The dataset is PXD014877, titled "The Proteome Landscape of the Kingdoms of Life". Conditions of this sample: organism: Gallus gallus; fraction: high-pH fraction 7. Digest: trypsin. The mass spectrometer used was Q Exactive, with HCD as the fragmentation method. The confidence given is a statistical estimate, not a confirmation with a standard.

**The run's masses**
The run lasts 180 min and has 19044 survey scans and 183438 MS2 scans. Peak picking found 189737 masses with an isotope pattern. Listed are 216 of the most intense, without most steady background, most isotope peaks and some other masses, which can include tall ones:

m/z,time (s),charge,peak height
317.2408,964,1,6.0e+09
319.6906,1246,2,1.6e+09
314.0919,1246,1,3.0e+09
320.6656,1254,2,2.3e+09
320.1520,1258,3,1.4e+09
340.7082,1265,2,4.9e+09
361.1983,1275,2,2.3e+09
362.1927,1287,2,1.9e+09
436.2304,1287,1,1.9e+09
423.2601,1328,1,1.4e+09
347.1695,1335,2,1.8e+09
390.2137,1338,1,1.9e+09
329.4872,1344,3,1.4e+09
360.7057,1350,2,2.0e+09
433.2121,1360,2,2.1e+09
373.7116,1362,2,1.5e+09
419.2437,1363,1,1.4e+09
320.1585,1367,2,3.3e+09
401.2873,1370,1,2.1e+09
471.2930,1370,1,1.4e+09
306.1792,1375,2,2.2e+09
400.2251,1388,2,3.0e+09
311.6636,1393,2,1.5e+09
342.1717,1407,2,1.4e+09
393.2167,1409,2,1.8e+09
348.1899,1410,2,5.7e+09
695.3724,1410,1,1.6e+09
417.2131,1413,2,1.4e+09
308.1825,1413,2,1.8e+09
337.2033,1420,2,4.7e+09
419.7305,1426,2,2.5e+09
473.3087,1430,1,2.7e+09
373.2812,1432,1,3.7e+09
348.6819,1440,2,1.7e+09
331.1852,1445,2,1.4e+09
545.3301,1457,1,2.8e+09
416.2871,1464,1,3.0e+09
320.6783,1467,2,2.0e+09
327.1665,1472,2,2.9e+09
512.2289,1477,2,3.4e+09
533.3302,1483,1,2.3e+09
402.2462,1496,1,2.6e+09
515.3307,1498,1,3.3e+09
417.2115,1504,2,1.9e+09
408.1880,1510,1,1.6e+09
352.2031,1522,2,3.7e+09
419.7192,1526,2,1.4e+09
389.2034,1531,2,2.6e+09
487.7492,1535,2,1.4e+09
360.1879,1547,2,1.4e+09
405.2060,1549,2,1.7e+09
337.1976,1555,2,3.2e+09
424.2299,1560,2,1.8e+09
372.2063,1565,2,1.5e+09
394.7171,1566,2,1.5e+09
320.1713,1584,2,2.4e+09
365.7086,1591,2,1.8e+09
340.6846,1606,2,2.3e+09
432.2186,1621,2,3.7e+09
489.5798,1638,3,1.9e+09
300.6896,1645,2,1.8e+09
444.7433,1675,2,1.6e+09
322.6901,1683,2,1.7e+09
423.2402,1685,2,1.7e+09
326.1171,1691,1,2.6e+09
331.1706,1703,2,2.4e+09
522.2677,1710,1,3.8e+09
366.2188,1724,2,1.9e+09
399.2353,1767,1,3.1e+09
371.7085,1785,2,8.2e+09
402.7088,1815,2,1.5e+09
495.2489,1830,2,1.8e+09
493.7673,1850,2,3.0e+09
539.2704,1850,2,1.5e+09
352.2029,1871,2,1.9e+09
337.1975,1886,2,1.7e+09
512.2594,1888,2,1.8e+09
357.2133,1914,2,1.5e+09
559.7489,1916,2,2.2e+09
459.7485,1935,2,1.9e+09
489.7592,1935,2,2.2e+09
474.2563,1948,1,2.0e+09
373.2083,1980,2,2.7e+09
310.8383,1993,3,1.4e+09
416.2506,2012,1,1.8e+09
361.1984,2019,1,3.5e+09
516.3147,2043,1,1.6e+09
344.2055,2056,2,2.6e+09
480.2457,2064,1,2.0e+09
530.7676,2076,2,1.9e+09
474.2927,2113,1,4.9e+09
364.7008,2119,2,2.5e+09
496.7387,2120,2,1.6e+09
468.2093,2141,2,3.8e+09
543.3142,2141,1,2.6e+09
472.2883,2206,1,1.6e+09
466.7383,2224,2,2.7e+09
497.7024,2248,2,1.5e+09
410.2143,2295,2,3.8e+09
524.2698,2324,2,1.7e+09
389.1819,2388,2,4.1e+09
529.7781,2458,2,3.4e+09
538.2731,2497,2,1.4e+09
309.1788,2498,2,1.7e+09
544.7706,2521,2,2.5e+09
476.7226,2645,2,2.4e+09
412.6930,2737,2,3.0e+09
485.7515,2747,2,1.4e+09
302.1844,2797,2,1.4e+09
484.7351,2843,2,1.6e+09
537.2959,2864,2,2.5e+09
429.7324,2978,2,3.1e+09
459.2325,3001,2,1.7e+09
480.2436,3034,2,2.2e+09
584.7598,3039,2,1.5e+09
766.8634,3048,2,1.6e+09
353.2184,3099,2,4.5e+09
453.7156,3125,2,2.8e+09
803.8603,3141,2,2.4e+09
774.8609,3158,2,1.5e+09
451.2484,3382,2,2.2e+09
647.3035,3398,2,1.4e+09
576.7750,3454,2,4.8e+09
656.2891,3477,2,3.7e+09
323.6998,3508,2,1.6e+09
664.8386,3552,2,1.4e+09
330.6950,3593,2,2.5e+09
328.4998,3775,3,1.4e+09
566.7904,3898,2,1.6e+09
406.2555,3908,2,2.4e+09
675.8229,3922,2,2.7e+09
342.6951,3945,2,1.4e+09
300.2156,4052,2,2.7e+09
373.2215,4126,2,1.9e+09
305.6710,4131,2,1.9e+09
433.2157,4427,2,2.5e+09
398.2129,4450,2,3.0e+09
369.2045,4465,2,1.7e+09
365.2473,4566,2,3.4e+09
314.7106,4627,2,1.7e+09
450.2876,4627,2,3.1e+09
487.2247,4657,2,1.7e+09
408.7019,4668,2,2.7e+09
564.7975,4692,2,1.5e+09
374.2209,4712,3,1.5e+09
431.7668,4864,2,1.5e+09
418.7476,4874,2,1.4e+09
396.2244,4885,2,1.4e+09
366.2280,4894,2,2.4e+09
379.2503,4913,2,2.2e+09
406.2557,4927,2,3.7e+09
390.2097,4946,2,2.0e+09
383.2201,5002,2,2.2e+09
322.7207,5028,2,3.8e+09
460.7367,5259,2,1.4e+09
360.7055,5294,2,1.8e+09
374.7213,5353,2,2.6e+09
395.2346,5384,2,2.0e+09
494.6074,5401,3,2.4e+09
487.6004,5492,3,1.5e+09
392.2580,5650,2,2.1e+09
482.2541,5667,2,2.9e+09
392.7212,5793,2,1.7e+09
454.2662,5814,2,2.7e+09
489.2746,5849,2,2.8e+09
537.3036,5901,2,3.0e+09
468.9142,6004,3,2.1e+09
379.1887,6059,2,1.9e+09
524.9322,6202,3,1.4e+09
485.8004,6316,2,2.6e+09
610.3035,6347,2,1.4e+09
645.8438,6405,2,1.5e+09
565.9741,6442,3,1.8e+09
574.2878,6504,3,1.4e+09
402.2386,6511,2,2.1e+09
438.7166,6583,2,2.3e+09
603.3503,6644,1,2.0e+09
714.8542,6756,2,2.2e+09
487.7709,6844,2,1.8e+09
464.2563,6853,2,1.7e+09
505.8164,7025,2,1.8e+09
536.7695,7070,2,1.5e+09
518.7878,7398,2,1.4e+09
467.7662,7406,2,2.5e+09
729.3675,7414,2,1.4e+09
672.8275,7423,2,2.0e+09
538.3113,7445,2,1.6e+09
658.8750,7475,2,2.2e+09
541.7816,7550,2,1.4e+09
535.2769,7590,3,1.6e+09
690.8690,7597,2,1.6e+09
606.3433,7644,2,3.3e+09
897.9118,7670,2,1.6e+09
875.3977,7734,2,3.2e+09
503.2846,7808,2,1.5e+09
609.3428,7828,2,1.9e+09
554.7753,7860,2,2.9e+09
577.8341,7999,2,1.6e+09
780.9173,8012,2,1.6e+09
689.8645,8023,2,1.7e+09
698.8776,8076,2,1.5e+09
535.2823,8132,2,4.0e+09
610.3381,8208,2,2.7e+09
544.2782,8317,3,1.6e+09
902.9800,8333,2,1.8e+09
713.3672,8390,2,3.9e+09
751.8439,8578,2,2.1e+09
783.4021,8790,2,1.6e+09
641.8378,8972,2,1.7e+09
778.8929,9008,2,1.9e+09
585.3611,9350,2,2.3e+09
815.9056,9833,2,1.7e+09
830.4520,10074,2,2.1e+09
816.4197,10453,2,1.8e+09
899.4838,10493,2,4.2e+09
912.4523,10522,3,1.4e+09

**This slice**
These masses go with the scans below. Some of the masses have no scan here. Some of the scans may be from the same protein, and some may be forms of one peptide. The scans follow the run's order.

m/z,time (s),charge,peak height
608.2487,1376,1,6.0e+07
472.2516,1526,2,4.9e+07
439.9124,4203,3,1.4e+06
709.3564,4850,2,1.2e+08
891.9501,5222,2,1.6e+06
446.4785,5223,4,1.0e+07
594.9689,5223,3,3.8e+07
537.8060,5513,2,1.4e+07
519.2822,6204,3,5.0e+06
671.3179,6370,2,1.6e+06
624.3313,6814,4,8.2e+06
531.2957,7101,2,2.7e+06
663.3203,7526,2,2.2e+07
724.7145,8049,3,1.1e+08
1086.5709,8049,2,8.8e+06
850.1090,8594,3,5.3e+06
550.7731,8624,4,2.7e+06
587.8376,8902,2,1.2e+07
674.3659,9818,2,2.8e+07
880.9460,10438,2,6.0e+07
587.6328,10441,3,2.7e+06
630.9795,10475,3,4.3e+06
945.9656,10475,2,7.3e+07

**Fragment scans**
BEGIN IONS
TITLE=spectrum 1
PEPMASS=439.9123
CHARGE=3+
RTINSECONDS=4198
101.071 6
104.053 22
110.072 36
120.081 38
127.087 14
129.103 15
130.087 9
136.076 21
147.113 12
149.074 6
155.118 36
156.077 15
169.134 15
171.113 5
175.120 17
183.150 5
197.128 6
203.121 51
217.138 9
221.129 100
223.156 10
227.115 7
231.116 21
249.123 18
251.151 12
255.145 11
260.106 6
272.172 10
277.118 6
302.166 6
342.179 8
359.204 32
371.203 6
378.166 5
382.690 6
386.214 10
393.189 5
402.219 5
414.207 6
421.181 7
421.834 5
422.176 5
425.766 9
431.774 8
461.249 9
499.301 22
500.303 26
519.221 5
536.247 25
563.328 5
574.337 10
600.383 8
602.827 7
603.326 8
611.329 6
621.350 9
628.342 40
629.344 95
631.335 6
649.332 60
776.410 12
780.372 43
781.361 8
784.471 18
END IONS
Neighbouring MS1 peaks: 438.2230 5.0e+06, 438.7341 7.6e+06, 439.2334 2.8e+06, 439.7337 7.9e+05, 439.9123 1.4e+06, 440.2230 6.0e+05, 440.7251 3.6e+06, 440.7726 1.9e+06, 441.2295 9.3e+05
Fragment matches: y1 +R (175.120); y4 +TGQ (461.249); y5 +L (574.337); y7 +PL (784.471); y11++ (602.827); y11+++ (402.219); a2 (183.150); immonium Q (101.071); immonium H (110.072); y11++ isotope (603.326)
Shortlist:
  LPAN[+0.9840]HPLLTGQR, probability 0.50

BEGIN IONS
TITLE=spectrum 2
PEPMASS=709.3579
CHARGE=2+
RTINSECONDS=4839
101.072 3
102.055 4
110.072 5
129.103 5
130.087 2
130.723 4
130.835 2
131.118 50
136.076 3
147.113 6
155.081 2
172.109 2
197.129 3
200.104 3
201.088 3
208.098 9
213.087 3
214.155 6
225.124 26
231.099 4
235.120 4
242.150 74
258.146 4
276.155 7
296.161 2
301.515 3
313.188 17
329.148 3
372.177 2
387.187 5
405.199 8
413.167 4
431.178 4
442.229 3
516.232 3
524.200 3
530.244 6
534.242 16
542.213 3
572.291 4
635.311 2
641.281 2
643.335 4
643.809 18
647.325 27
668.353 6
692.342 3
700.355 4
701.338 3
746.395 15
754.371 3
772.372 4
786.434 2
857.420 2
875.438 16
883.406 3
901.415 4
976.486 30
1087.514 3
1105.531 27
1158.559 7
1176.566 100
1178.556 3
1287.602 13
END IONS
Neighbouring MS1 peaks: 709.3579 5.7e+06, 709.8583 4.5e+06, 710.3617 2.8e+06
Fragment matches: y1 +K (147.113); y2 +E (276.155); y3 +E (405.199); y4 +E (534.242); y5 +L (647.325); y6 +V (746.395); y7 +E (875.438); y8 +T (976.486); y9 +E (1105.531); y10 +A (1176.566); b2 +LQ (242.150); b3 +A (313.188); b4 +E (442.229); y1-H2O (129.103); y1-NH3 (130.087); y2-H2O (258.146); y3-H2O (387.187); y4-H2O (516.232); y7-H2O (857.420); y9-H2O (1087.514); y10-H2O (1158.559); y11-NH3 (1287.602); y11-H2O++ (643.809); b2-NH3 (225.124); b3-NH3 (296.161); a2 (214.155); precursor-H2O++ (700.355); int QA-CO (172.109); int QA (200.104); int AE (201.088); int ET-H2O (213.087); int ET (231.099); int QAE (329.148); int LEE (372.177); int AETE (431.178); immonium Q (101.072); immonium E (102.055)
Shortlist:
  LQAETEVLEEEK, probability 0.99

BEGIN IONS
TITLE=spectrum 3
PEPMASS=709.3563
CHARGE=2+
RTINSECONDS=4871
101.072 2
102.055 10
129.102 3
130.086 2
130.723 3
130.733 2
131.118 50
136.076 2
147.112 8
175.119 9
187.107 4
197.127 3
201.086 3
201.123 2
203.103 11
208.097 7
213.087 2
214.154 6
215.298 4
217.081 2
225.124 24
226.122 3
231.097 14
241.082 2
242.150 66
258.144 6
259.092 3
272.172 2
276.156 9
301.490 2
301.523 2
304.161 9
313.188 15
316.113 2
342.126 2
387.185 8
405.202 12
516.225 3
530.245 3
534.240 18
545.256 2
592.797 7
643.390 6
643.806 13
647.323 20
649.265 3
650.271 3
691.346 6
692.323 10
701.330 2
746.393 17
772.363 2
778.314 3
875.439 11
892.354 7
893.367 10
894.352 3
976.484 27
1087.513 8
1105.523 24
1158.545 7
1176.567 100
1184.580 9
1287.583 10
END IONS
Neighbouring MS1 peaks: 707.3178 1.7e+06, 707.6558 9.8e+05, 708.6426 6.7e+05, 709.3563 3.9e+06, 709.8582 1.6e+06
The same precursor as scan 2. The peaks in common include scan 2's y3, y4, y5, y6, y7, y8, y9 and y10.
Fragment matches: y1 +K (147.112); y2 +E (276.156); y3 +E (405.202); y4 +E (534.240); y5 +L (647.323); y6 +V (746.393); y7 +E (875.439); y8 +T (976.484); y9 +E (1105.523); y10 +A (1176.567); b2 +LQ (242.150); b3 +A (313.188); y1-H2O (129.102); y1-NH3 (130.086); y2-H2O (258.144); y3-H2O (387.185); y4-H2O (516.225); y9-H2O (1087.513); y10-H2O (1158.545); y11-NH3 (1287.583); y11-H2O++ (643.806); b2-NH3 (225.124); a2 (214.154); int AE (201.086); int ET-CO (203.103); int ET-H2O (213.087); int ET (231.097); int EE-H2O (241.082); int EE (259.092); immonium Q (101.072); immonium E (102.055)
Shortlist:
  LQAETEVLEEEK, probability 0.99

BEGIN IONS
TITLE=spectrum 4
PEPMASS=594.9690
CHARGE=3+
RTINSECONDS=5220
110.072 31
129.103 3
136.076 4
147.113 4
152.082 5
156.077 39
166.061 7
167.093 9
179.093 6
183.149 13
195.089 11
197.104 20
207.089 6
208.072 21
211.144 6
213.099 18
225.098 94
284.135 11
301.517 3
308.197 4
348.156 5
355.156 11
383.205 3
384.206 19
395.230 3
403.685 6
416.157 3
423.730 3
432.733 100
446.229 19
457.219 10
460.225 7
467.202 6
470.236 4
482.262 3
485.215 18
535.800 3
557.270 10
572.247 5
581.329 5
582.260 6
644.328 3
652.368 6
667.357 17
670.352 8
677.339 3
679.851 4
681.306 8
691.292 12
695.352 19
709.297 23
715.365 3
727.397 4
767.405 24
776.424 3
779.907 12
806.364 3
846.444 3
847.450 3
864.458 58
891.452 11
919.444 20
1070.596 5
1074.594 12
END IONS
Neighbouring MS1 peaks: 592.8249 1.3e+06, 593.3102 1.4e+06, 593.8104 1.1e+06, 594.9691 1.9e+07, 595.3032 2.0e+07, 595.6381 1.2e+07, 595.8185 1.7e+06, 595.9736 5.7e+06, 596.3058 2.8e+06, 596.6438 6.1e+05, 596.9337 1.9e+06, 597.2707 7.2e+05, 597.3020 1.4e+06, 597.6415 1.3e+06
Fragment matches: y1 +H (156.077); y2 +G (213.099); y3 +A (284.135); y4 +V (383.205); y5 +S (470.236); y6 +S (557.270); y7 +L (670.352); y8 +P (767.405); y8++ (384.206); y9 +P (864.458); y9++ (432.733); y11 +PL (1074.594); y15++ (779.907); b2 +SH (225.098); b4 +PY (485.215); b5 +S (572.247); b6++ +H (355.156); b7 +P (806.364); b7++ (403.685); b8 +L (919.444); b8++ (460.225); y2-H2O (195.089); y9-H2O (846.444); y9-H2O++ (423.730); b2-H2O (207.089); b4-H2O (467.202); b6-H2O (691.292); a2 (197.104); a4 (457.219); a8 (891.452); int PL-CO (183.149); int PL (211.144); int PLP (308.197); int PYS (348.156); int PPLS (395.230); int PPLSS (482.262); int PPLSSV (581.329); int PYSHPL (695.352); immonium H (110.072); immonium Y (136.076); y9-H2O isotope (847.450)
Shortlist:
  SHPYSHPLPPLSSVAGH, probability 0.99

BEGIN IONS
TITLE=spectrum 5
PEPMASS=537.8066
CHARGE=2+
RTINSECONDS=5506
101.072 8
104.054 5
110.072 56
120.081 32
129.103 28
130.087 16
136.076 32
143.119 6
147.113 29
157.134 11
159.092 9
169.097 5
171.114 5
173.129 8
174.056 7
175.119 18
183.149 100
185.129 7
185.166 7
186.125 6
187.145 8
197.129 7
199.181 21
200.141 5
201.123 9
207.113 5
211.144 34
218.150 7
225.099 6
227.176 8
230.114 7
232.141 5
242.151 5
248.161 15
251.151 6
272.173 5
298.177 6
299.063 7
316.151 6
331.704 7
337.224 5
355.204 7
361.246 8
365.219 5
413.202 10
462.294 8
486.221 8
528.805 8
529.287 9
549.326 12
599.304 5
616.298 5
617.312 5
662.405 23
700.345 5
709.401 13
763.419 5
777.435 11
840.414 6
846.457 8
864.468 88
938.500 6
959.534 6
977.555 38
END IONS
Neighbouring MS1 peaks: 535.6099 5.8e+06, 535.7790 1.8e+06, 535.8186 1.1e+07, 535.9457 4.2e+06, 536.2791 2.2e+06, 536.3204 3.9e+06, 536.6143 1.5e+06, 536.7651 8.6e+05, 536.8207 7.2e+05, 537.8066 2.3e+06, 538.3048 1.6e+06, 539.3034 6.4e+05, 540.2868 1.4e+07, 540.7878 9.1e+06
Fragment matches: y1 +K (147.113); y2 +T (248.161); y3 +L (361.246); y4 +T (462.294); y5 +S (549.326); y6 +I (662.405); y6++ (331.704); y7 +D (777.435); y8 +S (864.468); y9 +L (977.555); b2 +PL (211.144); b3 +S (298.177); b4 +D (413.202); y1-H2O (129.103); y1-NH3 (130.087); y8-H2O (846.457); y9-H2O (959.534); a2 (183.149); precursor-H2O++ (528.805); precursor-NH3++ (529.287); int LS-CO (173.129); int LS (201.123); int LSD (316.151)
Shortlist:
  PLSDISTLTK, probability 0.99

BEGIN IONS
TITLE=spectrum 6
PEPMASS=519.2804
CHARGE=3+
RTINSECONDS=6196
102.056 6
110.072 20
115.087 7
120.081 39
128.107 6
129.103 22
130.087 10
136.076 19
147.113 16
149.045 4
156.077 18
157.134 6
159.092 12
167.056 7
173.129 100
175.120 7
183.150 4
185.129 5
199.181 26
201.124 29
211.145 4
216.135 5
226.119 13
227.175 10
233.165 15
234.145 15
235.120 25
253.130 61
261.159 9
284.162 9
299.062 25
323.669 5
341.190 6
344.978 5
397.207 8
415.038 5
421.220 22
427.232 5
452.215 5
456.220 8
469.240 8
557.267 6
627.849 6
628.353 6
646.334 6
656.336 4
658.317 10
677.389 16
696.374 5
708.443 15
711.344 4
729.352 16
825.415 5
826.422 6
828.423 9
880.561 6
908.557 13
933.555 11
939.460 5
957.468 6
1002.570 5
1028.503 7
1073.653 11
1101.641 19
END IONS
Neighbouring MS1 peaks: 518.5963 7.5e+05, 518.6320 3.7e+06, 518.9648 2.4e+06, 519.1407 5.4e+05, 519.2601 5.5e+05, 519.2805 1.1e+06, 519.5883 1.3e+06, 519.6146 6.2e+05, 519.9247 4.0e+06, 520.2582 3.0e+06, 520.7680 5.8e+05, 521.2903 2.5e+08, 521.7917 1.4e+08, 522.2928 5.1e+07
Fragment matches: y1 +K (147.113); y3 +GH (341.190); y4 +N[+0.9840] (456.220); y5 +T (557.267); y6 +T (658.317); y7 +A (729.352); y8 +V (828.423); y9 +E (957.468); y10 +A (1028.503); b2 +IL (227.175); y1-H2O (129.103); y1-NH3 (130.087); y7-H2O (711.344); y9-H2O (939.460); y13-H2O++ (656.336); a2 (199.181); immonium E (102.056); immonium H (110.072)
Shortlist:
  ILTSLAEVATTN[+0.9840]GHK, probability 0.98

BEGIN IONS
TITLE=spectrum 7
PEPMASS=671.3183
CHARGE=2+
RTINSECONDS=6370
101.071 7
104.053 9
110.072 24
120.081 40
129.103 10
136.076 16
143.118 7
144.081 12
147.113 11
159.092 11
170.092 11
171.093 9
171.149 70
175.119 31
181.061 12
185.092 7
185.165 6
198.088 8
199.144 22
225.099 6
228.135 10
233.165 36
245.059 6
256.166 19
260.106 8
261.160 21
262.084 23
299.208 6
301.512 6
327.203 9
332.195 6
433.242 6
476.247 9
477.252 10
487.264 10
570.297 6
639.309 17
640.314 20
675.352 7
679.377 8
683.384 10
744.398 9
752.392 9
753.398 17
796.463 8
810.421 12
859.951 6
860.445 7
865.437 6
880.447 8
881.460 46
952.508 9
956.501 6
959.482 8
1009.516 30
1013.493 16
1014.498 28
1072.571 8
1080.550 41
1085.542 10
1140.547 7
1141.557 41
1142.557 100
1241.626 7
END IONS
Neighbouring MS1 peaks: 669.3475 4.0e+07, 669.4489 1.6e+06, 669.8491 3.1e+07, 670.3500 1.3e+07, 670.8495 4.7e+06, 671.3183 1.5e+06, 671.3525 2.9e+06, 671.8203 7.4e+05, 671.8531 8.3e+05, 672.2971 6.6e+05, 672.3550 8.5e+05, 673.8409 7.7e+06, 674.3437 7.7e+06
Fragment matches: y1 +R (175.119); y5 (679.377); y6 +M (810.421); y7 +A (881.460); y8 +A (952.508); y9 +G (1009.516); y10 +A (1080.550); b2 +NM[+15.9949] (262.084); b2-CH4SO (198.088); b2-NH3 (245.059); immonium M (104.053); immonium Y (136.076)
Shortlist:
  NM[+15.9949]AGAAMYELVR, probability 0.99

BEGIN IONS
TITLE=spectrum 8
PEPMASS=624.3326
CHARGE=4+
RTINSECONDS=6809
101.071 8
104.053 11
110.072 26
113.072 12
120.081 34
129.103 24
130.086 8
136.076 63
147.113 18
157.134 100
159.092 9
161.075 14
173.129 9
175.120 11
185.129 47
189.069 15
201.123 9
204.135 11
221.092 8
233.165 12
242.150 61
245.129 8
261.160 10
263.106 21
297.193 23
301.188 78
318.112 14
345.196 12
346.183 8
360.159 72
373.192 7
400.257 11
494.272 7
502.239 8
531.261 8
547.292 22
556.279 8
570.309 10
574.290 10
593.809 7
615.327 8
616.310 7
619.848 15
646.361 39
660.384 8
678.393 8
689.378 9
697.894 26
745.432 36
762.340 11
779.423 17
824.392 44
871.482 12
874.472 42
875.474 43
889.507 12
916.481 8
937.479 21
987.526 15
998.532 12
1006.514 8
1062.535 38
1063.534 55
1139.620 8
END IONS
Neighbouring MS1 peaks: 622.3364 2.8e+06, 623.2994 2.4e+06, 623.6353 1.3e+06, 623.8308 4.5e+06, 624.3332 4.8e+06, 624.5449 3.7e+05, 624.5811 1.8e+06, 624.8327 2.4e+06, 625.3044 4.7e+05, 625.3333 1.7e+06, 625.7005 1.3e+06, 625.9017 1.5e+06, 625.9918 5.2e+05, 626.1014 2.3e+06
Fragment matches: y1 +K (147.113); y9 (1139.620); y9++ (570.309); y10++ +V (619.848); y12++ +GV (697.894); y13++ +Y (779.423); b5 (494.272); b9 (824.392); b10 +I (937.479); y1-NH3 (130.086); y11-H2O++ (660.384); y12-NH3++ (689.378); b8-H2O++ (346.183); a2 (129.103); immonium H (110.072); immonium Y (136.076)
Shortlist:
  VGSHITGGDIYGVVNENSLIK[+57.0215]HK, probability 0.25
  VGSHITGGDIYGVVNENSLIKH[+57.0215]K, probability 0.10

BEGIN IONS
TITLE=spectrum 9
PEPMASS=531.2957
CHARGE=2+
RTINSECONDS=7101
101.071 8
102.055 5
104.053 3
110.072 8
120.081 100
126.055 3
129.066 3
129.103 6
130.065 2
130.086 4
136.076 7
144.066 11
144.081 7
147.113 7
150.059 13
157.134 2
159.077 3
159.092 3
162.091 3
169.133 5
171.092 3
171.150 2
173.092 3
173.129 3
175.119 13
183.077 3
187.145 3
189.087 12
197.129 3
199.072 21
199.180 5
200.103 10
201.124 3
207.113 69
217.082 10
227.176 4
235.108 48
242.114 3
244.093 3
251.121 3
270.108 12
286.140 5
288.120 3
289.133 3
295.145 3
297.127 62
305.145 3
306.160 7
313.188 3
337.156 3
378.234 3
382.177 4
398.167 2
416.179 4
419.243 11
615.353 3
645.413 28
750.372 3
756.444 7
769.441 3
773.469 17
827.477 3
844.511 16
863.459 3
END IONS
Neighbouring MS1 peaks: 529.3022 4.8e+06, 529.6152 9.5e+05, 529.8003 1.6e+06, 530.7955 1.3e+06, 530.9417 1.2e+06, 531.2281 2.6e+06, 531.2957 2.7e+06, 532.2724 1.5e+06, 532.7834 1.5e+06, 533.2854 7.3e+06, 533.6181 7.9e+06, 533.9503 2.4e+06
Fragment matches: y1 +R (175.119); y2 +M (306.160); y3 +L (419.243); y5 +IL (645.413); y6 +Q (773.469); y7 +A (844.511); b2 +DT (217.082); b3 +A (288.120); b4 +Q (416.179); y2-NH3 (289.133); y6-NH3 (756.444); y7-NH3 (827.477); b2-H2O (199.072); b3-H2O (270.108); b4-H2O (398.167); a2 (189.087); int AQI (313.188); immonium Q (101.071); immonium M (104.053)
Shortlist:
  DTAQILLMR at M+1, probability 0.99

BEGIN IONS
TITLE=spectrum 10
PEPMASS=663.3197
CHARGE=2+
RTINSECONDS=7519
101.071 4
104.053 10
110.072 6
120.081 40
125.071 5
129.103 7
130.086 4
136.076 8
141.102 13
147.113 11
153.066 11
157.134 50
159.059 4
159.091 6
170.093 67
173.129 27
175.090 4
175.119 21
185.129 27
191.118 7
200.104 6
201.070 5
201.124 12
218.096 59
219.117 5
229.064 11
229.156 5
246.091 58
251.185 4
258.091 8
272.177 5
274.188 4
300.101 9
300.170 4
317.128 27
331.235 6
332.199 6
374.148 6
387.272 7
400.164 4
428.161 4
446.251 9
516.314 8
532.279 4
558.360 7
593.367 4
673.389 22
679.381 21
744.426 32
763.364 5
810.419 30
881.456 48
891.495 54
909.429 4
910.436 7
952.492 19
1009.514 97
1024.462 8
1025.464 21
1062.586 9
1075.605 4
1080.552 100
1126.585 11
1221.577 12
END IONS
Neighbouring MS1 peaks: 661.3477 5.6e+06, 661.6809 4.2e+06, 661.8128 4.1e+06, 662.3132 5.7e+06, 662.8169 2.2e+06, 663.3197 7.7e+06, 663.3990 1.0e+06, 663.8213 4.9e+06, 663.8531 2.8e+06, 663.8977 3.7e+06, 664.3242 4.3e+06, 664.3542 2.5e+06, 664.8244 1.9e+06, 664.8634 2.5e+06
Against scan 7, the neutral mass is about 16.00 Da lighter. Recurring here: that scan's y1, y5, y6, y7, y8, y9 and y10. Moved by the same mass: that scan's b2 to 246.091.
Fragment matches: y1 +R (175.119); y2 +V (274.188); y3 +L (387.272); y4 +E (516.314); y5 +Y (679.381); y6 +M (810.419); y7 +A (881.456); y8 +A (952.492); y9 +G (1009.514); y10 +A (1080.552); b2 +NM (246.091); b3 +A (317.128); b4 +G (374.148); b2-NH3 (229.064); b3-NH3 (300.101); b5-NH3 (428.161); a2 (218.096); int AGA (200.104); immonium M (104.053); immonium Y (136.076)
Shortlist:
  NMAGAAMYELVR, probability 0.99

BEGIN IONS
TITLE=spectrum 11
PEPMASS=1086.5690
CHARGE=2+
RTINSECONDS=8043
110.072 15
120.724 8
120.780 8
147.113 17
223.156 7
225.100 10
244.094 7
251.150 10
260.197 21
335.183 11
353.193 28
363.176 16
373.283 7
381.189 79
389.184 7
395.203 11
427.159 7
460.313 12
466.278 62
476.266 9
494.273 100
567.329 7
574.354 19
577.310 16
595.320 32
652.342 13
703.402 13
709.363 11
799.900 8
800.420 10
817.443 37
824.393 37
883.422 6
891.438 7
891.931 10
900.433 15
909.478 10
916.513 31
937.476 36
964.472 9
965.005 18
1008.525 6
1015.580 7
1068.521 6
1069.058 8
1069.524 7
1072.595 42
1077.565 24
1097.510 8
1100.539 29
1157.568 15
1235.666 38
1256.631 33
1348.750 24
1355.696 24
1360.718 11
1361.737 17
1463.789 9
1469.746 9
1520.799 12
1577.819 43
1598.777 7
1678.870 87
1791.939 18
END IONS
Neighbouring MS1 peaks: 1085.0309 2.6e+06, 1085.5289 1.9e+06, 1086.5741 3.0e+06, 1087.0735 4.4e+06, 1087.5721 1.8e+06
Fragment matches: y1 +K (147.113); y2 +I (260.197); y3 +L (373.283); y4 +S (460.313); y5 +N (574.354); y6 +E (703.402); y7 +N (817.443); y8 +V (916.513); y9 +V (1015.580); y10 +G (1072.595); y11 +Y (1235.666); y12 +I (1348.750); y13 +D (1463.789); y14 +G (1520.799); y15 +G (1577.819); y16 +T (1678.870); y17 +I (1791.939); y18++ +H (965.005); y19++ +S (1008.525); b4 (381.189); b5 +I (494.273); b6 +T (595.320); b7 +G (652.342); b8 +G (709.363); b9 +D (824.393); b10 +I (937.476); b11 +Y (1100.539); b12 +G (1157.568); b13 +V (1256.631); b14 +V (1355.696); b15 +N (1469.746); b16 +E (1598.777); b16++ (799.900); b18++ +NS (900.433); y7-NH3 (800.420); b4-H2O (363.176); b5-H2O (476.266); b6-H2O (577.310); a4 (353.193); a5 (466.278); a6 (567.329); a10 (909.478); precursor-H2O++ (1077.565); int HI-CO (223.156); int SH (225.100); int NE (244.094); int HI (251.150); int GSHI (395.203); immonium H (110.072)
Shortlist:
  VGSHITGGDIYGVVNENSLIK, probability 0.99

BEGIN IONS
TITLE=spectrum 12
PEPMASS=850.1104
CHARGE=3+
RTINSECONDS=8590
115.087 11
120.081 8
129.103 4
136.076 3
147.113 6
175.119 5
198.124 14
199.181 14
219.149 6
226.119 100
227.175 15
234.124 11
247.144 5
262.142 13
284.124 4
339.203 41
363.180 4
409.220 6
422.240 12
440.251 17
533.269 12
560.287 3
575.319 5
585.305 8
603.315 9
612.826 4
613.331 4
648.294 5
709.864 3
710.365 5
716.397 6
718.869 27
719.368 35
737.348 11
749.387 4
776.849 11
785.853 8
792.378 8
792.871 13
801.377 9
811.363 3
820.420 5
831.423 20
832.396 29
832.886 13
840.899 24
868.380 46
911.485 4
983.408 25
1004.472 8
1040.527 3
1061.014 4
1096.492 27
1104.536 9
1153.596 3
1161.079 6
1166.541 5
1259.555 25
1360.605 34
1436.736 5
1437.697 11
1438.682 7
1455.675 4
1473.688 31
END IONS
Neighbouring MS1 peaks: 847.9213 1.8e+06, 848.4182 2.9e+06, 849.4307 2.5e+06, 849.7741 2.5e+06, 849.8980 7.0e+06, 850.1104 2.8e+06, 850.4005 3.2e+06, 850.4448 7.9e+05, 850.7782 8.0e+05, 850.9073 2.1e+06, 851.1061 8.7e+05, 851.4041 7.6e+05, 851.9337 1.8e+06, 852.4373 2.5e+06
Fragment matches: y1 +K (147.113); y7 (820.420); y18++ (1004.472); y19++ +L (1061.014); y20++ +S (1104.536); y21++ +I (1161.079); b2 +LL (227.175); y1-H2O (129.103); b14-NH3++ (749.387); a2 (199.181)
Shortlist:
  LLISLSQGNRDESTNVDMSLVQK at M+1, probability 0.85

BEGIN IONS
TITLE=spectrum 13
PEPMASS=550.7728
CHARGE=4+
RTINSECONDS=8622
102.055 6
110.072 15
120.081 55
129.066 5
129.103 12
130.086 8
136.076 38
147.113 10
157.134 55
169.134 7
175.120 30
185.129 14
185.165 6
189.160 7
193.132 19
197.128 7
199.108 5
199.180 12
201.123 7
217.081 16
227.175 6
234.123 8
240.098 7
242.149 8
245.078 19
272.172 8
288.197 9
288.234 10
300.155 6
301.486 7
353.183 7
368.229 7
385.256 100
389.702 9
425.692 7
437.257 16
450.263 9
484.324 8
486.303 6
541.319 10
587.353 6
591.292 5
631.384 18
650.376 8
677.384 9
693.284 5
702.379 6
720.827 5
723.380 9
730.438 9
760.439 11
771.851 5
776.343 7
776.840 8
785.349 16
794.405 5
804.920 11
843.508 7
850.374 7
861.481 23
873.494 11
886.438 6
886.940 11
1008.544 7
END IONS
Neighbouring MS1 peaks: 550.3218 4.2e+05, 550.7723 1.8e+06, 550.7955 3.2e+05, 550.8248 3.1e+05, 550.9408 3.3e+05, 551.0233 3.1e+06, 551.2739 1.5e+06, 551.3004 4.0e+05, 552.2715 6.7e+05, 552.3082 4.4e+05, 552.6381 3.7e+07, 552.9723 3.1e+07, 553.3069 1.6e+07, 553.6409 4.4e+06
Fragment matches: y1 +R (175.120); y3 +PL (385.256); y3++ (193.132); y4 +V (484.324); y5 +F (631.384); y6 +E (760.439); y7 +T (861.481); y8 +F (1008.544); y11++ +DK[+57.0215]H (723.380); y12++ +Y (804.920); y13++ +Y (886.438); y13+++ (591.292); b2 +AL (185.129); b3 +D (300.155); b11++ (720.827); b12++ +E (785.349); y3-NH3 (368.229); b12-H2O++ (776.343); b12-NH3++ (776.840); b13-NH3++ (850.374); a2 (157.134); int VP-CO (169.134); int VP (197.128); int DE-CO (217.081); int DE (245.078); immonium E (102.055); immonium H (110.072); immonium F (120.081); immonium Y (136.076); y13++ isotope (886.940)
Shortlist:
  ALDEYYDK[+57.0215]HFTEFVPLR, probability 0.50
  ALDEYYDKH[+57.0215]FTEFVPLR, probability 0.25

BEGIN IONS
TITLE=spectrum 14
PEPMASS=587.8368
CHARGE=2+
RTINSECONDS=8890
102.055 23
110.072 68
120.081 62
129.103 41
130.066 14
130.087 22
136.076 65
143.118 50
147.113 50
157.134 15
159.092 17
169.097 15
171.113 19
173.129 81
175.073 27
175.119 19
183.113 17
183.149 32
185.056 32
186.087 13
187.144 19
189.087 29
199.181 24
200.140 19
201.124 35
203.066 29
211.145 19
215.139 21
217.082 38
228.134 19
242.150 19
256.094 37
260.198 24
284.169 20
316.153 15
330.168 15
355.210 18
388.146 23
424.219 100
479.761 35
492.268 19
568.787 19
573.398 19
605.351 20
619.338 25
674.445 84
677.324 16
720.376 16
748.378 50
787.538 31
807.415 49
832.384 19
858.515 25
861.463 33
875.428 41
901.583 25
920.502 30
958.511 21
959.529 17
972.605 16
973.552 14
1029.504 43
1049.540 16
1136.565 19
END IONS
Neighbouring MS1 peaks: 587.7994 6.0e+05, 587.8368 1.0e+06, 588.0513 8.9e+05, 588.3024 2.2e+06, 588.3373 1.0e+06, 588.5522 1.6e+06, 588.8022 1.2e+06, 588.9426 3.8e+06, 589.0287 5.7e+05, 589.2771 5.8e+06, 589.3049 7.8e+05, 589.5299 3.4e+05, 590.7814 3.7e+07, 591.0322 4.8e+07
Fragment matches: y1 +K (147.113); y2 +L (260.198); y5 +SIL (573.398); y6 +T (674.445); y9 +ANI (972.605); b2 +DS (203.066); b4 +AN (388.146); y1-H2O (129.103); y1-NH3 (130.087); b2-H2O (185.056); b3-H2O (256.094); a2 (175.073)
Shortlist:
  DSANITSILLK, probability 0.99

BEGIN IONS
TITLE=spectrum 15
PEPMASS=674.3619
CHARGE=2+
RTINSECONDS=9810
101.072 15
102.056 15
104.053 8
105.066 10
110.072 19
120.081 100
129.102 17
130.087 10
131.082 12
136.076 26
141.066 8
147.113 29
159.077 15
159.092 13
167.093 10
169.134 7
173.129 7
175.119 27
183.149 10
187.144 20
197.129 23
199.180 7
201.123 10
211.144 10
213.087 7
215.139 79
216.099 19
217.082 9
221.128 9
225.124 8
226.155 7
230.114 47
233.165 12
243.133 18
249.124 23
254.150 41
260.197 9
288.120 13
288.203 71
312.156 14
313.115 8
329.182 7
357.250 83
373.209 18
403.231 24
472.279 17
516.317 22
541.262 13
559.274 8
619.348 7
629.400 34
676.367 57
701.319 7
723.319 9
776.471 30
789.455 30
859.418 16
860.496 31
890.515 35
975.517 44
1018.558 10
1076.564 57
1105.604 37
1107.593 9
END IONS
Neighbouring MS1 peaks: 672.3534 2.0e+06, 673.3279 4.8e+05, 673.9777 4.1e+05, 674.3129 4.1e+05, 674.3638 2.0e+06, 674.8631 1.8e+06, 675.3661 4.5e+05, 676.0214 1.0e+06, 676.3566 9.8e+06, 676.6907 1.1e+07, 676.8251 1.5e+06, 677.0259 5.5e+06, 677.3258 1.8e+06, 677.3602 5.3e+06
Fragment matches: y1 +K (147.113); y2 +L (260.197); y3 +P (357.250); y4 +D (472.279); y5 +F (619.348); y6 +G (676.367); y7 +L (789.455); y8 +A (860.496); y9 +D (975.517); y10 +T (1076.564); b2 +GT (159.077); b4 +IT (373.209); b6 +DA (559.274); y1-H2O (129.102); y1-NH3 (130.087); b2-H2O (141.066); b3-H2O (254.150); b6-H2O (541.262); a2 (131.082); int PL-CO (183.149); int TI-CO (187.144); int TI-H2O (197.129); int PL (211.144); int DP (213.087); int TI (215.139); int TD (217.082); int TDA (288.120); immonium F (120.081)
Shortlist:
  GTITDALGFDPLK, probability 0.99

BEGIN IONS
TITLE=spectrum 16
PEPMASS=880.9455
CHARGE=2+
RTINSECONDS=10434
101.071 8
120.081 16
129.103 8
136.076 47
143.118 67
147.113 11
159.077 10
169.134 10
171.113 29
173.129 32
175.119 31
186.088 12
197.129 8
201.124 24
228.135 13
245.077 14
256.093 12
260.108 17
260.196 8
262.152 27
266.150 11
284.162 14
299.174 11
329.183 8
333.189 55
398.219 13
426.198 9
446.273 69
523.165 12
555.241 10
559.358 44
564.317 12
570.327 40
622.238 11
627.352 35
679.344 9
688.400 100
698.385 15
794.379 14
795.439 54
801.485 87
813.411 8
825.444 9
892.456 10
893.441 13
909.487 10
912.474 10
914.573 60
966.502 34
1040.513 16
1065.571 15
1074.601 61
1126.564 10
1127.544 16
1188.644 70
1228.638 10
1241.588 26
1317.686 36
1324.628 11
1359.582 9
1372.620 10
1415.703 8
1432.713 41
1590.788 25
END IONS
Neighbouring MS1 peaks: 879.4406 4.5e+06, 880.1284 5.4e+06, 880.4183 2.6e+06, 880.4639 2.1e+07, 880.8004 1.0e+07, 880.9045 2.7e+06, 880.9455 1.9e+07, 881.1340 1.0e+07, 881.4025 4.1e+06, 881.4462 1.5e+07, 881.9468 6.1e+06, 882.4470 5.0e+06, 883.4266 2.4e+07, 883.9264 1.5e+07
Fragment matches: y1 +R (175.119); y2 +S (262.152); y3 +A (333.189); y4 +L (446.273); y5 +I (559.358); y6 +E (688.400); y7 +I (801.485); y8 +L (914.573); y9 +C[+57.0215] (1074.601); y10 +N (1188.644); y11 +E (1317.686); y12 +D (1432.713); y14 +GT (1590.788); b2 +GI (171.113); b3 +G (228.135); b4 +T (329.183); b5-H2O (426.198); b6-H2O (555.241); a2 (143.118); int GT (159.077); int DE (245.077)
Shortlist:
  GIGTDENC[+57.0215]LIEILASR, probability 0.99

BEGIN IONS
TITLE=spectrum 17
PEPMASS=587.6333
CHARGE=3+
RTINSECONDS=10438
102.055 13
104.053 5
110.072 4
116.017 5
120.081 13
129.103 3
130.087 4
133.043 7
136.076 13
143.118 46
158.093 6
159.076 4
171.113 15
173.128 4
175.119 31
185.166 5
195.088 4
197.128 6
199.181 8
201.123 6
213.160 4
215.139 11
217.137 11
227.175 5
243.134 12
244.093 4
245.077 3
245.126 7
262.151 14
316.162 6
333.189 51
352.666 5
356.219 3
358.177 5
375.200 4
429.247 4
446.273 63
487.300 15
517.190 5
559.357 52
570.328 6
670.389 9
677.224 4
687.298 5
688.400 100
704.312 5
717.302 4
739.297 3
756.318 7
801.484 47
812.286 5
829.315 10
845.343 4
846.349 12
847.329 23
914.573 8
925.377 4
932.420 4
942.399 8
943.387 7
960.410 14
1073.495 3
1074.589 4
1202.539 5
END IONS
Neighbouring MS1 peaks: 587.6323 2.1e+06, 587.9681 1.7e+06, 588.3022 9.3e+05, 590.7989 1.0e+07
Same neutral mass as scan 16, in a different charge state and at about the same time. Shared peaks include scan 16's y1, y2, y3, y4, y5, y6, y7 and y8.
Fragment matches: y1 +R (175.119); y2 +S (262.151); y3 +A (333.189); y4 +L (446.273); y5 +I (559.357); y6 +E (688.400); y7 +I (801.484); y8 +L (914.573); b2 +GI (171.113); b7 (687.298); b8 +C[+57.0215] (847.329); b9 +L (960.410); b10 +I (1073.495); b11 +E (1202.539); y1-NH3 (158.093); y2-NH3 (245.126); y3-NH3 (316.162); y4-NH3 (429.247); y6-H2O (670.389); b8-H2O (829.315); b9-H2O (942.399); b9-NH3 (943.387); a2 (143.118); a9 (932.420); int GT (159.076); int LI-CO (199.181); int IE-CO (215.139); int LI (227.175); int IE (243.134); int EN (244.093); int DE (245.077); int LIE (356.219); immonium E (102.055); immonium C(cam) (133.043)
Shortlist:
  GIGTDENC[+57.0215]LIEILASR, probability 0.99

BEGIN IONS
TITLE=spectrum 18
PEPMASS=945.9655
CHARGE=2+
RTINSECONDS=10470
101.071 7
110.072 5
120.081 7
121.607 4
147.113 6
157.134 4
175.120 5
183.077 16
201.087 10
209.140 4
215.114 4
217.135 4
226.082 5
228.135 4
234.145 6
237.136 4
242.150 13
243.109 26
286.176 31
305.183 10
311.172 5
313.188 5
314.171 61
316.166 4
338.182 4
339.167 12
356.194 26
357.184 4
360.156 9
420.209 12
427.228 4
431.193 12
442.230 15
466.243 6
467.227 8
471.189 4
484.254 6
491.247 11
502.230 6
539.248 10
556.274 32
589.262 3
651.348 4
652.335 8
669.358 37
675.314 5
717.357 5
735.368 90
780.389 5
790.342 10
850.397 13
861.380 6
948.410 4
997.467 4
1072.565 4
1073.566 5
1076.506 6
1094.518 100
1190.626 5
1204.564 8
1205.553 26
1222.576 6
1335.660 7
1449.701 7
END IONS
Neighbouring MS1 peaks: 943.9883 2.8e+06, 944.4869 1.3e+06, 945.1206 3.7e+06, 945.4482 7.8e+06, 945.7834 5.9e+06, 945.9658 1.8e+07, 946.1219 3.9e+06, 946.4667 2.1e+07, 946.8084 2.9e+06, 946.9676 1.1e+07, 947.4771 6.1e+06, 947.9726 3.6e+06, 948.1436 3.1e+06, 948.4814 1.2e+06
Fragment matches: y1 +K (147.113); y2 +S (234.145); y3 +A (305.183); y4 +D (420.209); y5 +A (491.247); y7 +PF (735.368); y8 +D (850.397); y9 +F (997.467); y10 +P (1094.518); y11 +Q (1222.576); y12 +L (1335.660); y13 +N (1449.701); b2 +[+42.0106]-SA (201.087); b3 +I (314.171); b4 +Q (442.230); b5 +N (556.274); b6 +L (669.358); y7-H2O (717.357); y10-H2O (1076.506); y11-H2O (1204.564); y11-NH3 (1205.553); b2-H2O (183.077); b5-NH3 (539.248); b6-H2O (651.348); b6-NH3 (652.335); b7-NH3 (780.389); a3 (286.176); int QN-CO (215.114); int NL (228.135); int IQ (242.150); int QN (243.109); int AIQ (313.188); int PFA (316.166); int IQN (356.194); int PFD (360.156); int AIQN (427.228); int DPFA (431.193); int QNLQ (484.254); int PFADA (502.230); int PFADAS (589.262); int PFDPFA (675.314); immonium Q (101.071); immonium F (120.081)
Shortlist:
  [+42.0106]-SAIQNLQPFDPFADASK, probability 0.99

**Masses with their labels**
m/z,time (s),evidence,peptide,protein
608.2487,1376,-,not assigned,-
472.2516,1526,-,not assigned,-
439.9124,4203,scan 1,LPAN[+0.9840]HPLLTGQR (uncertain),"ATP6V1A (or a close relative), if the peptide is right"
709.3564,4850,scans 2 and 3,LQAETEVLEEEK,FOSL2
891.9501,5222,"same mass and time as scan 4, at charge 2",SHPYSHPLPPLSSVAGH,FOSL2
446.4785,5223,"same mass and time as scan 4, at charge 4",SHPYSHPLPPLSSVAGH,FOSL2
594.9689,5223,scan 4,SHPYSHPLPPLSSVAGH,FOSL2
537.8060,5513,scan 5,PLSDISTLTK,ATP6V1A
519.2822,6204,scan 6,ILTSLAEVATTN[+0.9840]GHK,HACE1
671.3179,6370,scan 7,NM[+15.9949]AGAAMYELVR,ATP6V1A
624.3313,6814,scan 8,VGSHITGGDIYGVVNENSLIK[+57.0215]HK (only a guess),"ATP6V1A, if the peptide is right"
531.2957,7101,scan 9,DTAQILLMR at M+1,HACE1
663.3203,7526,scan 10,NMAGAAMYELVR,ATP6V1A
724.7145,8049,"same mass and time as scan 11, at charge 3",VGSHITGGDIYGVVNENSLIK,ATP6V1A
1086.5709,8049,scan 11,VGSHITGGDIYGVVNENSLIK,ATP6V1A
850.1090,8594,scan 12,LLISLSQGNRDESTNVDMSLVQK at M+1,ANXA11
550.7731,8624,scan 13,ALDEYYDK[+57.0215]HFTEFVPLR (only a guess),"ATP6V1A, if the peptide is right"
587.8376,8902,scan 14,DSANITSILLK,HACE1
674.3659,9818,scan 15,GTITDALGFDPLK,ANXA11
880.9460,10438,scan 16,GIGTDENC[+57.0215]LIEILASR,ANXA11
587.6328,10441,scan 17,GIGTDENC[+57.0215]LIEILASR,ANXA11
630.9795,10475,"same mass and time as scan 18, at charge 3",[+42.0106]-SAIQNLQPFDPFADASK,EIF1
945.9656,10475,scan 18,[+42.0106]-SAIQNLQPFDPFADASK,EIF1

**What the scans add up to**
- Scans 2, 3 and 4: 2 peptides of Fos-related antigen 2 (FOSL2, P18625). These scans cover residues 78-94 and 152-163 of its 323 residues.
- Scans 5, 7, 10 and 11: 3 peptides of V-type proton ATPase catalytic subunit A (ATP6V1A, Q90647). These scans cover residues 33-44, 105-114 and 143-163 of its 617 residues. Scans 1, 8 and 13 may belong here too.
- Scans 6, 9 and 14: 3 peptides of E3 ubiquitin-protein ligase HACE1 (HACE1, E1C656). These scans cover residues 211-219, 291-305 and 416-426 of its 942 residues.
- Scans 12, 15, 16 and 17: 3 peptides of Annexin (ANXA11, A0A8V0Y3W6). These scans cover residues 221-233, 316-331 and 366-388 of its 534 residues.